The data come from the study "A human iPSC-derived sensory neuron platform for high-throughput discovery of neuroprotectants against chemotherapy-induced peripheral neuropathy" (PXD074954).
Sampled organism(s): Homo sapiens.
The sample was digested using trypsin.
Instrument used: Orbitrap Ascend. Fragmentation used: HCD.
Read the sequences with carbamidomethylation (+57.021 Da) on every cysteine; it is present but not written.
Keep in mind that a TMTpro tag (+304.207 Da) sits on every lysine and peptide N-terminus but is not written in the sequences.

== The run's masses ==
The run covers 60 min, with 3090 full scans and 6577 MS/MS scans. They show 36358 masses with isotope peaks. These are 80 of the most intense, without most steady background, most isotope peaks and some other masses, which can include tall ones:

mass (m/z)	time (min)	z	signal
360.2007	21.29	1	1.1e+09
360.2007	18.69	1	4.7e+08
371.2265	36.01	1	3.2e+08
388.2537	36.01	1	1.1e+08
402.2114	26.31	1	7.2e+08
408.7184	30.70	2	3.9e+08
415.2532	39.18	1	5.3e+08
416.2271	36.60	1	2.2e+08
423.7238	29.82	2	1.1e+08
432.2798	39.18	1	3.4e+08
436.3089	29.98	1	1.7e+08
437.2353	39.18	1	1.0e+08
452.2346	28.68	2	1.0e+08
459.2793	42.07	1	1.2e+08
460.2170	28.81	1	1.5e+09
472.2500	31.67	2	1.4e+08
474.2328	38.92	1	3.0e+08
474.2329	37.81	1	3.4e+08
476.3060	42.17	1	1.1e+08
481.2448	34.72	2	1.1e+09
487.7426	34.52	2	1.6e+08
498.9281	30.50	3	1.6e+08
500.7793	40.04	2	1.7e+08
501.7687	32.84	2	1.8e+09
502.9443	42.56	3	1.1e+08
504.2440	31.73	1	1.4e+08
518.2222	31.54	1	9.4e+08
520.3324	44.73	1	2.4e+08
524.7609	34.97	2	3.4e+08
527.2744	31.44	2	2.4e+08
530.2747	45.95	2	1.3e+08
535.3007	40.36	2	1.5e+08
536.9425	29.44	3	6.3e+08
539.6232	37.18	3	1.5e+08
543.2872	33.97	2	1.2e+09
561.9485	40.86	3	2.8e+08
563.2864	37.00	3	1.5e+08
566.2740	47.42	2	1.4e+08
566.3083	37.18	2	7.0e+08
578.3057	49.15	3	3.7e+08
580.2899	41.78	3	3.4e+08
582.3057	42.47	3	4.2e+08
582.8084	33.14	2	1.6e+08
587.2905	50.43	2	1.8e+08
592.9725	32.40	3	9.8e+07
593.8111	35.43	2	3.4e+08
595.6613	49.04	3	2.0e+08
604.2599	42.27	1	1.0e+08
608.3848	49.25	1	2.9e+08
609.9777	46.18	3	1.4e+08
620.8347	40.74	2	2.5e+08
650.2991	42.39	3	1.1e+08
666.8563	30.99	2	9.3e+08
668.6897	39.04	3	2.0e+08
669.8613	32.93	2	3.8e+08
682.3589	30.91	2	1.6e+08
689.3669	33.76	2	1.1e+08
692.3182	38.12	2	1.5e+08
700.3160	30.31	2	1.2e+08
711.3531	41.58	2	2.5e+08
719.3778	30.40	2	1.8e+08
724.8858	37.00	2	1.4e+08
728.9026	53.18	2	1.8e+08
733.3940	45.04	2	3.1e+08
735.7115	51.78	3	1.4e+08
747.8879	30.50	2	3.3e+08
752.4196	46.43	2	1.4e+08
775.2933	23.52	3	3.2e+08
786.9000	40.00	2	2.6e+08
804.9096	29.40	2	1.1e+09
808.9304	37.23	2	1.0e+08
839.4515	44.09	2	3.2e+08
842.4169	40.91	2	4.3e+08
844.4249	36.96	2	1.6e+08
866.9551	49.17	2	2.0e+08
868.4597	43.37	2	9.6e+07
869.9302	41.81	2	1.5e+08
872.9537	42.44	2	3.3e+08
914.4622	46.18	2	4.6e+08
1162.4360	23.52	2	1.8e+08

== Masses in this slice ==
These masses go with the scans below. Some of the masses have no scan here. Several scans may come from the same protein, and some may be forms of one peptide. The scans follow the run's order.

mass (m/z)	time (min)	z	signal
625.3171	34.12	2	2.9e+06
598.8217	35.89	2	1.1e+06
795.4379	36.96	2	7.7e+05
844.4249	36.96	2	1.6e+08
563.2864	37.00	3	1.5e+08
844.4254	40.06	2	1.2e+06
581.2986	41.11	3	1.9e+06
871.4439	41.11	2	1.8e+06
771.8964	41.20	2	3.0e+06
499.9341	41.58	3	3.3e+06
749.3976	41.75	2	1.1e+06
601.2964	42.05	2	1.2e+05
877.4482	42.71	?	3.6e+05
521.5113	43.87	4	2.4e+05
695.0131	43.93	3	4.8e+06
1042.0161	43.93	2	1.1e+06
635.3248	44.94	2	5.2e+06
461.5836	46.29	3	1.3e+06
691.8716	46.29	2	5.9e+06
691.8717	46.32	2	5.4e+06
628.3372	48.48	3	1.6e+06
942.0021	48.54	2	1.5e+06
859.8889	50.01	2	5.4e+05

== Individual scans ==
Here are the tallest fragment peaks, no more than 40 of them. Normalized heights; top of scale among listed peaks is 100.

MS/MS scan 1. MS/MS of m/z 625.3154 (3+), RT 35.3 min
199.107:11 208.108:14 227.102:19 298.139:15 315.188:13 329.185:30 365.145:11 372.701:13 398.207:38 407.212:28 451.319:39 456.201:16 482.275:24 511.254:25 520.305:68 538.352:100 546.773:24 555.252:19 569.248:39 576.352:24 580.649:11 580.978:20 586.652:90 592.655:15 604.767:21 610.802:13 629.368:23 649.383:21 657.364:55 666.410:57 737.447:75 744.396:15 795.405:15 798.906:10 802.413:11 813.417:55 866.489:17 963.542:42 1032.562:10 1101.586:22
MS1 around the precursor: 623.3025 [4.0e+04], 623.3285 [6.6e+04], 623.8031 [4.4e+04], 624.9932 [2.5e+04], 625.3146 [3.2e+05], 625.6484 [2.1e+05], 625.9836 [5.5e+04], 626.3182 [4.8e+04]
Interpretation: TNHSS[+79.9663]PEAQSK [99%]
What each peak is:
- 538.352: y2
- 737.447: y4
- 520.305: b2
- 666.410: y3
- 657.364: b3
- 813.417: b5-H3PO4
- 963.542: y6
- 451.319: y1
- 569.248: b7++
- 329.185: b3++
- 407.212: b5-H3PO4++
- 482.275: y6++
- 629.368: a3
- 649.383: y3-NH3
- 604.767: b8++
- 227.102: int. PE
- 866.489: y5
- 456.201: b5++
- 744.396: b4
- 298.139: int. PEA
- 592.655: precursor-H3PO4+++
- 372.701: b4++
- 199.107: int. PE-CO
- 1032.562: y7-H3PO4

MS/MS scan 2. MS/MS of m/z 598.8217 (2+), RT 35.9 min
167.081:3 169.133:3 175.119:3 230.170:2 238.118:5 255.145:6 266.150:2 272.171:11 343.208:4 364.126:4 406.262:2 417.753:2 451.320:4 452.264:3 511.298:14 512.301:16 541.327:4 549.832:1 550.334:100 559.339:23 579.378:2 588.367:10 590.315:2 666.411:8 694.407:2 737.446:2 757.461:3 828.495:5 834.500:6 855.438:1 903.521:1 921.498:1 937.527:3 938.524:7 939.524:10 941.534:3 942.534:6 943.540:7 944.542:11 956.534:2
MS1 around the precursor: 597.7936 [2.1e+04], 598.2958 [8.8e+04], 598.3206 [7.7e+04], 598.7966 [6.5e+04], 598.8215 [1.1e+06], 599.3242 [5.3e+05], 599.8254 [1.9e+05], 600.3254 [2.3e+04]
Interpretation: none found

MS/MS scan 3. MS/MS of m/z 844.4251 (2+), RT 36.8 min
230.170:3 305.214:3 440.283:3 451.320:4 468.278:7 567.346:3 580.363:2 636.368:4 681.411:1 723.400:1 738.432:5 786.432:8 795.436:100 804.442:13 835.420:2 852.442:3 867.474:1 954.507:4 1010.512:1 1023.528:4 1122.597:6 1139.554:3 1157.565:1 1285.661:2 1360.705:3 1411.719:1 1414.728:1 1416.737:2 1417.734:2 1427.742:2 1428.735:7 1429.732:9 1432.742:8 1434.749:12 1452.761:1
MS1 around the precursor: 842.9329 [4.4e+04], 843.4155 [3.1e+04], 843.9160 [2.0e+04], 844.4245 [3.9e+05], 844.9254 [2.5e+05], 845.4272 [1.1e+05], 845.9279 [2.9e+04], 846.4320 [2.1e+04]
Interpretation: YVS[+79.9663]SEGTEK [98%]
What each peak is:
- 795.436: precursor-H3PO4++
- 468.278: b1
- 1122.597: y8-H3PO4
- 738.432: y4
- 451.320: y1
- 636.368: b3-H3PO4
- 1023.528: y7-H3PO4
- 954.507: y6
- 567.346: b2
- 1139.554: b8-H3PO4
- 852.442: b5-H3PO4
- 440.283: a1
- 305.214: whole tag
- 835.420: precursor-H2O++
- 580.363: y2
- 867.474: y5
- 723.400: b4-H3PO4
- 1010.512: b7-H3PO4
- 681.411: y3

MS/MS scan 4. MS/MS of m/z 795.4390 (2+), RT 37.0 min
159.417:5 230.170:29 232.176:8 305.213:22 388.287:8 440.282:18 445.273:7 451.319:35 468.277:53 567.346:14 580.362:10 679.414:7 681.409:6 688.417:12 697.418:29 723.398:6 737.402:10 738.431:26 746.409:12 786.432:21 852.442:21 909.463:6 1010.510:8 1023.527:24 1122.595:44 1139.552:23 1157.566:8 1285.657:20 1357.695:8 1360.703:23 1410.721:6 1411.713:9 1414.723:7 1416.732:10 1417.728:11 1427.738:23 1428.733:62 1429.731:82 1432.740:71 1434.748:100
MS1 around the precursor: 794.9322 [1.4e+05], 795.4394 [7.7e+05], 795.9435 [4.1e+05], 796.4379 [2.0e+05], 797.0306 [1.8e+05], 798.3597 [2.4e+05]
Interpretation: YVS[-18.0106]SEGTEK [45%]; YVSS[-18.0106]EGTEK [45%]
The doubt is over which residue is modified.
What each peak is, assuming the first:
- 468.277: b1
- 1122.595: y8
- 451.319: y1
- 738.431: y4
- 1023.527: y7
- 1139.552: b8
- 305.213: whole tag
- 786.432: precursor-H2O++
- 852.442: b5
- 440.282: a1
- 567.346: b2
- 580.362: y2
- 1010.510: b7
- 909.463: b6
- 681.409: y3
- 723.398: b4

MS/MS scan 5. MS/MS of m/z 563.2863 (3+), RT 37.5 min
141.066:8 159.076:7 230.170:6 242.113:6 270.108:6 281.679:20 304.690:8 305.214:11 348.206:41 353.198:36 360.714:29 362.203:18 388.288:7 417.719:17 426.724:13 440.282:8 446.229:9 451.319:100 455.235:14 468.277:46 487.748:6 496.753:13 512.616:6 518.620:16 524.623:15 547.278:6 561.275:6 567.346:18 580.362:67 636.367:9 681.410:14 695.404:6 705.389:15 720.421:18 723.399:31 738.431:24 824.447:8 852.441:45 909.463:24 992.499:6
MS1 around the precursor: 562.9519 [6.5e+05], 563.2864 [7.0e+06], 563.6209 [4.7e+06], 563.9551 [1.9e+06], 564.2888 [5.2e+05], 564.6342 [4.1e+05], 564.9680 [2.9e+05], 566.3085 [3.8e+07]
The same neutral mass as scan 3, in a different charge state. Recurring here: that scan's b1, b2, y1, y2, y3 and y4.
Interpretation: YVS[+79.9663]SEGTEK [55%]; YVSS[+79.9663]EGTEK [40%]
The doubt is over which residue is modified.
What each peak is, assuming the first:
- 451.319: y1
- 580.362: y2
- 468.277: b1
- 852.441: b5-H3PO4
- 723.399: b4-H3PO4
- 360.714: y4-H2O++
- 738.431: y4
- 909.463: b6-H3PO4
- 281.679: y2-H2O++
- 567.346: b2
- 720.421: y4-H2O
- 681.410: y3
- 305.214: whole tag
- 636.367: b3-H3PO4
- 141.066: int. GT-H2O
- 440.282: a1
- 159.076: int. GT

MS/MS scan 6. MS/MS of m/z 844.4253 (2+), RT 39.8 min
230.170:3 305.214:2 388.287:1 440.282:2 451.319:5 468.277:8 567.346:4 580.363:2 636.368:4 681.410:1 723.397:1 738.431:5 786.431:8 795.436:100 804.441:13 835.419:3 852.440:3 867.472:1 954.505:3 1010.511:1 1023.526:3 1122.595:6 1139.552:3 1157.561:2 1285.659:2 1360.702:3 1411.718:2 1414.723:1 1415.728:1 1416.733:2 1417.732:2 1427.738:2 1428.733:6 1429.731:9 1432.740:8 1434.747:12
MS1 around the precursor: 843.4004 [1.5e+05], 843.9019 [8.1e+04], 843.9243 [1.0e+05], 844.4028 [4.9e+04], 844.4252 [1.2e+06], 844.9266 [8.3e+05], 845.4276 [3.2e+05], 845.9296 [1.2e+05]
The same precursor as scan 3, but 3 min later. Recurring here: scan 3's b1, b2, y1, y2, y3, y4, y5 and y6.
Interpretation: YVS[+79.9663]SEGTEK [98%]
What each peak is:
- 795.436: precursor-H3PO4++
- 468.277: b1
- 1122.595: y8-H3PO4
- 451.319: y1
- 738.431: y4
- 636.368: b3-H3PO4
- 567.346: b2
- 954.505: y6
- 1023.526: y7-H3PO4
- 852.440: b5-H3PO4
- 1139.552: b8-H3PO4
- 835.419: precursor-H2O++
- 305.214: whole tag
- 440.282: a1
- 580.363: y2
- 867.472: y5
- 723.397: b4-H3PO4
- 1010.511: b7-H3PO4
- 681.410: y3

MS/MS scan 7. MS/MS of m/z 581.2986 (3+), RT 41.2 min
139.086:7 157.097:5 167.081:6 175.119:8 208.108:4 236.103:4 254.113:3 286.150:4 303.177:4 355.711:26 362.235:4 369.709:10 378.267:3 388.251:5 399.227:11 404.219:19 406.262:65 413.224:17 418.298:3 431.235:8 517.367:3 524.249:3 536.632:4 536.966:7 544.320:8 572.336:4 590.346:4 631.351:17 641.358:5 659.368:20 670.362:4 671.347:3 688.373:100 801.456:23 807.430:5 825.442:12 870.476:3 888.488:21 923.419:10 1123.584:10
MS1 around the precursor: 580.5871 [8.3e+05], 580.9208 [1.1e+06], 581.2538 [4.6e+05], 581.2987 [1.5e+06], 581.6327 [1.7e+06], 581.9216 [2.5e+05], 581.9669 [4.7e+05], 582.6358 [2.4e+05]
Interpretation: TPSS[+79.9663]PSLGSLQQR [95%]
What each peak is:
- 688.373: y6
- 406.262: b1
- 801.456: y7
- 888.488: y8
- 659.368: b4-H3PO4
- 413.224: y3-H2O
- 631.351: y5
- 923.419: b6-H2O
- 175.119: y1
- 544.320: y4
- 431.235: y3
- 590.346: b3
- 303.177: y2
- 670.362: y6-H2O
- 286.150: y2-NH3
- 572.336: b3-H2O
- 870.476: y8-H2O
- 671.347: y6-NH3
- 378.267: a1

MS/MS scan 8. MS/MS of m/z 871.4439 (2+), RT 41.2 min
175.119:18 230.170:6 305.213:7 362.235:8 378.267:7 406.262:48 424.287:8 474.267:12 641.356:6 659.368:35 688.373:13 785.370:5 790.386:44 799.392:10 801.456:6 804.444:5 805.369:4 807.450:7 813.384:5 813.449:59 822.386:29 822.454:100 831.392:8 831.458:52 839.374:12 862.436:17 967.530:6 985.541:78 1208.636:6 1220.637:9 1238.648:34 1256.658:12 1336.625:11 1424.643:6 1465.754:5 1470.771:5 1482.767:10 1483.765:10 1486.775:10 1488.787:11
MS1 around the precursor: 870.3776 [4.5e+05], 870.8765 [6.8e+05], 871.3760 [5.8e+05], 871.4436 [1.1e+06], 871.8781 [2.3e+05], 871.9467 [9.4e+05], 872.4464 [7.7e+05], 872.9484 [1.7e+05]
Same neutral mass as scan 7, at another charge and at about the same time. The peaks in common include scan 7's b1, y1, y6 and y7.
Interpretation: TPSS[+79.9663]PSLGSLQQR [85%]; TPS[+79.9663]SPSLGSLQQR [5%]
The doubt is over which residue is modified.
What each peak is, assuming the first:
- 822.454: precursor-H3PO4++
- 985.541: y9
- 406.262: b1
- 659.368: b4-H3PO4
- 1238.648: y12-H3PO4
- 175.119: y1
- 862.436: precursor-H2O++
- 688.373: y6
- 1336.625: y12
- 378.267: a1
- 305.213: whole tag
- 801.456: y7
- 967.530: y9-H2O

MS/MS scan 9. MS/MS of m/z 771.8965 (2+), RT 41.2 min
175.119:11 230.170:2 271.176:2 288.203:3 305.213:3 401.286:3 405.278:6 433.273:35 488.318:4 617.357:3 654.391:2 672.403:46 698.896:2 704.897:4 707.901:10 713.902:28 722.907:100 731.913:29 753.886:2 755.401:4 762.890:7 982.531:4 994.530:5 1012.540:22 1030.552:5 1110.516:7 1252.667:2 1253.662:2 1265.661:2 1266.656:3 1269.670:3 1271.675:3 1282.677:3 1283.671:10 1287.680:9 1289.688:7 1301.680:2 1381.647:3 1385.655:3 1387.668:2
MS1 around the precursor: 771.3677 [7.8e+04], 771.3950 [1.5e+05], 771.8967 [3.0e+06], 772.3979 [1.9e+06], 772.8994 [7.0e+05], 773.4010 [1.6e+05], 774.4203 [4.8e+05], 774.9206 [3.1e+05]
Interpretation: QPSSS[+79.9663]PSSIIR [85%]; QPSS[+79.9663]SPSSIIR [10%]
The doubt is over which residue is modified.
What each peak is, assuming the first:
- 722.907: precursor-H3PO4++
- 672.403: y6
- 433.273: b1
- 1012.540: y10-H3PO4
- 175.119: y1
- 1110.516: y10
- 762.890: precursor-H2O++
- 405.278: a1
- 488.318: y4
- 617.357: b3
- 401.286: y3
- 288.203: y2
- 305.213: whole tag
- 654.391: y6-H2O
- 271.176: y2-NH3

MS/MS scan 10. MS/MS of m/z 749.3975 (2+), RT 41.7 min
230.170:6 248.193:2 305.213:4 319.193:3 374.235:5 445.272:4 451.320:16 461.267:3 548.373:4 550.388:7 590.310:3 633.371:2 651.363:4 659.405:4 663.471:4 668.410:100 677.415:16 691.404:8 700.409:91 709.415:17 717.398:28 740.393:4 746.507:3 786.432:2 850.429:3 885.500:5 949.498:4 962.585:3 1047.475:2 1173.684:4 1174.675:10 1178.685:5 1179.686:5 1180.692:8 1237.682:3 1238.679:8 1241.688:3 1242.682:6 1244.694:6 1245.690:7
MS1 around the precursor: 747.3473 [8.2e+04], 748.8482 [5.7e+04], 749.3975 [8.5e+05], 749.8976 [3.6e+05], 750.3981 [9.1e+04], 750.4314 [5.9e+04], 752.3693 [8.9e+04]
Interpretation: S[+79.9663]SEM[+15.9949]LVK [80%]; SS[+79.9663]EM[+15.9949]LVK [15%]
The doubt is over which residue is modified.
What each peak is, assuming the first:
- 700.409: precursor-H3PO4++
- 717.398: precursor-CH4SO++
- 451.320: y1
- 550.388: y2
- 949.498: b6-H3PO4
- 740.393: precursor-H2O++
- 305.213: whole tag
- 663.471: y3
- 850.429: b5-H3PO4
- 746.507: y4-CH4SO
- 590.310: b3-H3PO4
- 962.585: y6-CH4SO
- 461.267: b2-H3PO4
- 1047.475: b6

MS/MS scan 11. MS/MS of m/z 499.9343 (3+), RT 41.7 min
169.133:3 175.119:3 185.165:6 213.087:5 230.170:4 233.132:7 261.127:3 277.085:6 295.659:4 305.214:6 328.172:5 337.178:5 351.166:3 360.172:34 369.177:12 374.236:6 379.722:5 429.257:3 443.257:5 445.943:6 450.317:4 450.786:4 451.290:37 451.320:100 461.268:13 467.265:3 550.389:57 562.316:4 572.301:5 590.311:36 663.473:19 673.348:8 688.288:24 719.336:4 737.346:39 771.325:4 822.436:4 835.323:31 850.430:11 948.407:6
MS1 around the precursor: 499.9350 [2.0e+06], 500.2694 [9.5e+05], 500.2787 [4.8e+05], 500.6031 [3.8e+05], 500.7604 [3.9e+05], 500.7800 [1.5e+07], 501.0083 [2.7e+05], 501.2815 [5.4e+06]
Interpretation: S[+79.9663]SEM[+15.9949]LVK [50%]; SS[+79.9663]EM[+15.9949]LVK [45%]
The doubt is over which residue is modified.
What each peak is, assuming the first:
- 451.320: y1
- 550.389: y2
- 737.346: b4-H3PO4
- 590.311: b3-H3PO4
- 835.323: b4
- 688.288: b3
- 663.473: y3
- 461.268: b2-H3PO4
- 850.430: b5-H3PO4
- 233.132: int. M[+15.9949]L-CO
- 948.407: b5
- 277.085: int. EM[+15.9949]
- 305.214: whole tag
- 771.325: b4-CH4SO
- 261.127: int. M[+15.9949]L

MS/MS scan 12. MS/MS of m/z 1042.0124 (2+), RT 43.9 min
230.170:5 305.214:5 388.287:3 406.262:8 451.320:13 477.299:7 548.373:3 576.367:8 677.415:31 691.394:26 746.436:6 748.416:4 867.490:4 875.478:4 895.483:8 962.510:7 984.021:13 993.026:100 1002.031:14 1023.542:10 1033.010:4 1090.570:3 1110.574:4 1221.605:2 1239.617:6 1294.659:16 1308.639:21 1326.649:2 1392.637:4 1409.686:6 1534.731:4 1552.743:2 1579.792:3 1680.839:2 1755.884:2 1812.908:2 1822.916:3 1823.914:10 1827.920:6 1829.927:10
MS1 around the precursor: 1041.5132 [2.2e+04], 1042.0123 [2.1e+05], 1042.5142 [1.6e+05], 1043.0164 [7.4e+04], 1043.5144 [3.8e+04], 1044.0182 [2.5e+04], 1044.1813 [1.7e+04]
Interpretation: TAVDGFQSES[+79.9663]PEK [99%]
What each peak is:
- 993.026: precursor-H3PO4++
- 677.415: y3
- 691.394: b4
- 1308.639: b10-H3PO4
- 1294.659: y9-H3PO4
- 451.320: y1
- 1023.542: b7
- 576.367: b3
- 895.483: b6
- 406.262: b1
- 477.299: b2
- 962.510: y6-H3PO4
- 1239.617: b9
- 746.436: y4-H3PO4
- 1409.686: y10-H3PO4
- 305.214: whole tag
- 1392.637: y9
- 1033.010: precursor-H2O++
- 1534.731: b12-H3PO4
- 875.478: y5-H3PO4
- 1110.574: b8
- 867.490: a6
- 748.416: b5
- 1579.792: y12-H3PO4
- 1090.570: y7-H3PO4
- 548.373: a3
- 1221.605: b9-H2O

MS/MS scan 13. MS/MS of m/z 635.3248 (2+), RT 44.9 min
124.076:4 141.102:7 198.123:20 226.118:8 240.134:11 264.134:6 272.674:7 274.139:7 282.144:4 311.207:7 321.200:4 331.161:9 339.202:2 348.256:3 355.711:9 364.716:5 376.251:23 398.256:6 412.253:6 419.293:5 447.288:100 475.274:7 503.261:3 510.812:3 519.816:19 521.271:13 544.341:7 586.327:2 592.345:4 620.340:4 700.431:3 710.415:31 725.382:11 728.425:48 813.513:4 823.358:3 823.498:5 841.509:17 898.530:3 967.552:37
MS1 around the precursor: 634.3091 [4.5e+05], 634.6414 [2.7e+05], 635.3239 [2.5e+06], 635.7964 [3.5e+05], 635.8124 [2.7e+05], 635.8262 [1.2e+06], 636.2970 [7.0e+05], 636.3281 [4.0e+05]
Interpretation: AAPPSLGS[+79.9663]VS [95%]; AAPPSLGSVS[+79.9663] [5%]
The doubt is over which residue is modified.
What each peak is, assuming the first:
- 447.288: b2
- 728.425: b5
- 967.552: b8-H3PO4
- 710.415: b5-H2O
- 376.251: b1
- 841.509: b6
- 725.382: y8-H3PO4
- 331.161: y4-H3PO4
- 274.139: y3-H3PO4
- 544.341: b3
- 264.134: int. PPS-H2O
- 419.293: a2
- 823.498: b6-H2O
- 813.513: a6
- 282.144: int. PPS
- 823.358: y8
- 700.431: a5
- 898.530: b7
- 348.256: a1

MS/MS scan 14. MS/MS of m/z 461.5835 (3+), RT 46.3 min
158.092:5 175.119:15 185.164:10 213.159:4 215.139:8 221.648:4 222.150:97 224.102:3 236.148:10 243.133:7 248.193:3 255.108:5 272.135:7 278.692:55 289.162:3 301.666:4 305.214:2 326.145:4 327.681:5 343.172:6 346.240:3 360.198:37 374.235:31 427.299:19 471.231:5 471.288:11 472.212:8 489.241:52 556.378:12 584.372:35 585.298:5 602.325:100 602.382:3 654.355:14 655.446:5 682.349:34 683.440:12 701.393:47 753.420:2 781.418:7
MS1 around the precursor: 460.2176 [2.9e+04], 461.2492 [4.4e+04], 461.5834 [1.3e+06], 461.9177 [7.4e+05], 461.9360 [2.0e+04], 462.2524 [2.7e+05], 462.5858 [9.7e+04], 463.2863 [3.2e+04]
Interpretation: S[+79.9663]PLVLEANR [99%]
What each peak is:
- 602.325: y5
- 489.241: y4
- 701.393: y6
- 360.198: y3
- 584.372: b3-H3PO4
- 682.349: b3
- 175.119: y1
- 654.355: a3
- 683.440: b4-H3PO4
- 471.288: b2-H3PO4
- 185.164: int. LV-CO
- 215.139: int. LE-CO
- 472.212: b1
- 272.135: y2-NH3
- 781.418: b4
- 243.133: int. LE
- 343.172: y3-NH3
- 471.231: y4-H2O
- 158.092: y1-NH3
- 585.298: y5-NH3
- 301.666: y5++
- 213.159: int. LV
- 289.162: y2
- 305.214: whole tag
- 753.420: a4

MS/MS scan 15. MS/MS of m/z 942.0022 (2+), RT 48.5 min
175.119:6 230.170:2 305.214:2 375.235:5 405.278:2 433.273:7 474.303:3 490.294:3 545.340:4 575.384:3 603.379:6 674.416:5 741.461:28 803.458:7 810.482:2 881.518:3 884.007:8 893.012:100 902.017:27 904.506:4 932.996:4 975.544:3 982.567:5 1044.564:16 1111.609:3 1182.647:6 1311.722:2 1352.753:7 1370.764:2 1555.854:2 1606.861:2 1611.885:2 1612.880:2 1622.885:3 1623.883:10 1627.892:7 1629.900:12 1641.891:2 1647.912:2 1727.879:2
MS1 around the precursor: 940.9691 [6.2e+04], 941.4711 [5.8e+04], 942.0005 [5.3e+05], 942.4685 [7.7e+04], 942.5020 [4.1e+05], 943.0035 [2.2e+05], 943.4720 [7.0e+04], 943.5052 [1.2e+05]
Interpretation: QGLAETAS[+79.9663]PVAVSLR [99%]
What each peak is:
- 893.012: precursor-H3PO4++
- 741.461: y7
- 1044.564: b8-H3PO4
- 433.273: b1
- 1352.753: y14-H3PO4
- 803.458: b5
- 603.379: b3
- 1182.647: y12-H3PO4
- 175.119: y1
- 674.416: b4
- 982.567: y10-H3PO4
- 375.235: y3
- 545.340: y5
- 932.996: precursor-H2O++
- 904.506: b6
- 474.303: y4
- 1111.609: y11-H3PO4
- 881.518: y9-H3PO4
- 490.294: b2
- 575.384: a3
- 975.544: b7
- 810.482: y8-H3PO4
- 405.278: a1
- 305.214: whole tag
- 1311.722: b11-H3PO4

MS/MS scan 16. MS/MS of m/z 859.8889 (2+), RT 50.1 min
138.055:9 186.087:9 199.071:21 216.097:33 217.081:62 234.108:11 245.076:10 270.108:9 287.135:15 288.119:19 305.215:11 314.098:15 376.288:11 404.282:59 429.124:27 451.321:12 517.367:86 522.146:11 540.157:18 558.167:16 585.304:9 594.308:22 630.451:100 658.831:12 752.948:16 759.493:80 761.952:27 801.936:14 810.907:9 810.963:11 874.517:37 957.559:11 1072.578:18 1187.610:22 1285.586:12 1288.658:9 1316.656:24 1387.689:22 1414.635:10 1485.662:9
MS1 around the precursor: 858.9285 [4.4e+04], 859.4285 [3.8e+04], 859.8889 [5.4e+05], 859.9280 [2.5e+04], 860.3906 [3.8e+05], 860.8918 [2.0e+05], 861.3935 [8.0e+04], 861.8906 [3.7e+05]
Interpretation: VLIEDT[+79.9663]DDEANT [99%]
What each peak is:
- 630.451: b3
- 517.367: b2
- 759.493: b4
- 217.081: y2-NH3
- 404.282: b1
- 874.517: b5
- 216.097: y2-H2O
- 1316.656: b9-H3PO4
- 1387.689: b10-H3PO4
- 1187.610: b8-H3PO4
- 288.119: y3-NH3
- 1072.578: b7-H3PO4
- 287.135: y3-H2O
- 1285.586: b8
- 957.559: b6-H3PO4
- 234.108: y2
- 305.215: whole tag
- 376.288: a1
- 245.076: int. ED
- 1414.635: b9
- 810.907: precursor-H3PO4++
- 1485.662: b10
- 186.087: int. AN

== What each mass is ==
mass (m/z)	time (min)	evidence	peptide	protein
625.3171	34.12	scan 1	TNHSS[+79.9663]PEAQSK	MAP4K4
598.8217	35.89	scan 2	unknown	-
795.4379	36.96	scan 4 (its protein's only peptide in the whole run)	YVS[-18.0106]SEGTEK (site uncertain)	ANK2 (rests on one peptide)
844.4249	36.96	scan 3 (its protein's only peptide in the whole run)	YVS[+79.9663]SEGTEK	ANK2 (rests on one peptide)
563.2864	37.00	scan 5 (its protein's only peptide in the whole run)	YVS[+79.9663]SEGTEK (site uncertain)	ANK2 (rests on one peptide)
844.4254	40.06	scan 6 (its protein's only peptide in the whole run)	YVS[+79.9663]SEGTEK	ANK2 (rests on one peptide)
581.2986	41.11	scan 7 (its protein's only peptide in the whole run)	TPSS[+79.9663]PSLGSLQQR	CLIP3 (rests on one peptide)
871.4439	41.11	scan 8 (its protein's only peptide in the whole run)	TPSS[+79.9663]PSLGSLQQR (site uncertain)	CLIP3 (rests on one peptide)
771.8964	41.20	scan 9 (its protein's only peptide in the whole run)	QPSSS[+79.9663]PSSIIR (site uncertain)	FAM117B (rests on one peptide)
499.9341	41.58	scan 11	S[+79.9663]SEM[+15.9949]LVK (site uncertain)	KLC2
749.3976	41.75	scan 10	S[+79.9663]SEM[+15.9949]LVK (site uncertain)	KLC2
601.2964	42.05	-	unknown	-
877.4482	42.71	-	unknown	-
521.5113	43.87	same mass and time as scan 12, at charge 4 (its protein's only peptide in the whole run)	TAVDGFQSES[+79.9663]PEK	CDYL (rests on one peptide)
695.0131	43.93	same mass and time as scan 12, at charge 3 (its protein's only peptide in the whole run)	TAVDGFQSES[+79.9663]PEK	CDYL (rests on one peptide)
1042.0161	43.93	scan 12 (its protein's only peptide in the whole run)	TAVDGFQSES[+79.9663]PEK	CDYL (rests on one peptide)
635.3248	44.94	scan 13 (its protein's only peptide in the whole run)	AAPPSLGS[+79.9663]VS (site uncertain)	SPECC1 (or a close relative) (rests on one peptide)
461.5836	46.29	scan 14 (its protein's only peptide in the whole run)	S[+79.9663]PLVLEANR	BAP1 (rests on one peptide)
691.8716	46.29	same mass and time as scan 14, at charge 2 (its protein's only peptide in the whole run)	S[+79.9663]PLVLEANR	BAP1 (rests on one peptide)
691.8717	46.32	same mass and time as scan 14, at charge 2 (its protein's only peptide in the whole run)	S[+79.9663]PLVLEANR	BAP1 (rests on one peptide)
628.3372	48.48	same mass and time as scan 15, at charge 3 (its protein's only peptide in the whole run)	QGLAETAS[+79.9663]PVAVSLR	PCM1 (rests on one peptide)
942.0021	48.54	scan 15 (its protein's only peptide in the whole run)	QGLAETAS[+79.9663]PVAVSLR	PCM1 (rests on one peptide)
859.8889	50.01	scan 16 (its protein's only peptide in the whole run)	VLIEDT[+79.9663]DDEANT	XPR1 (rests on one peptide)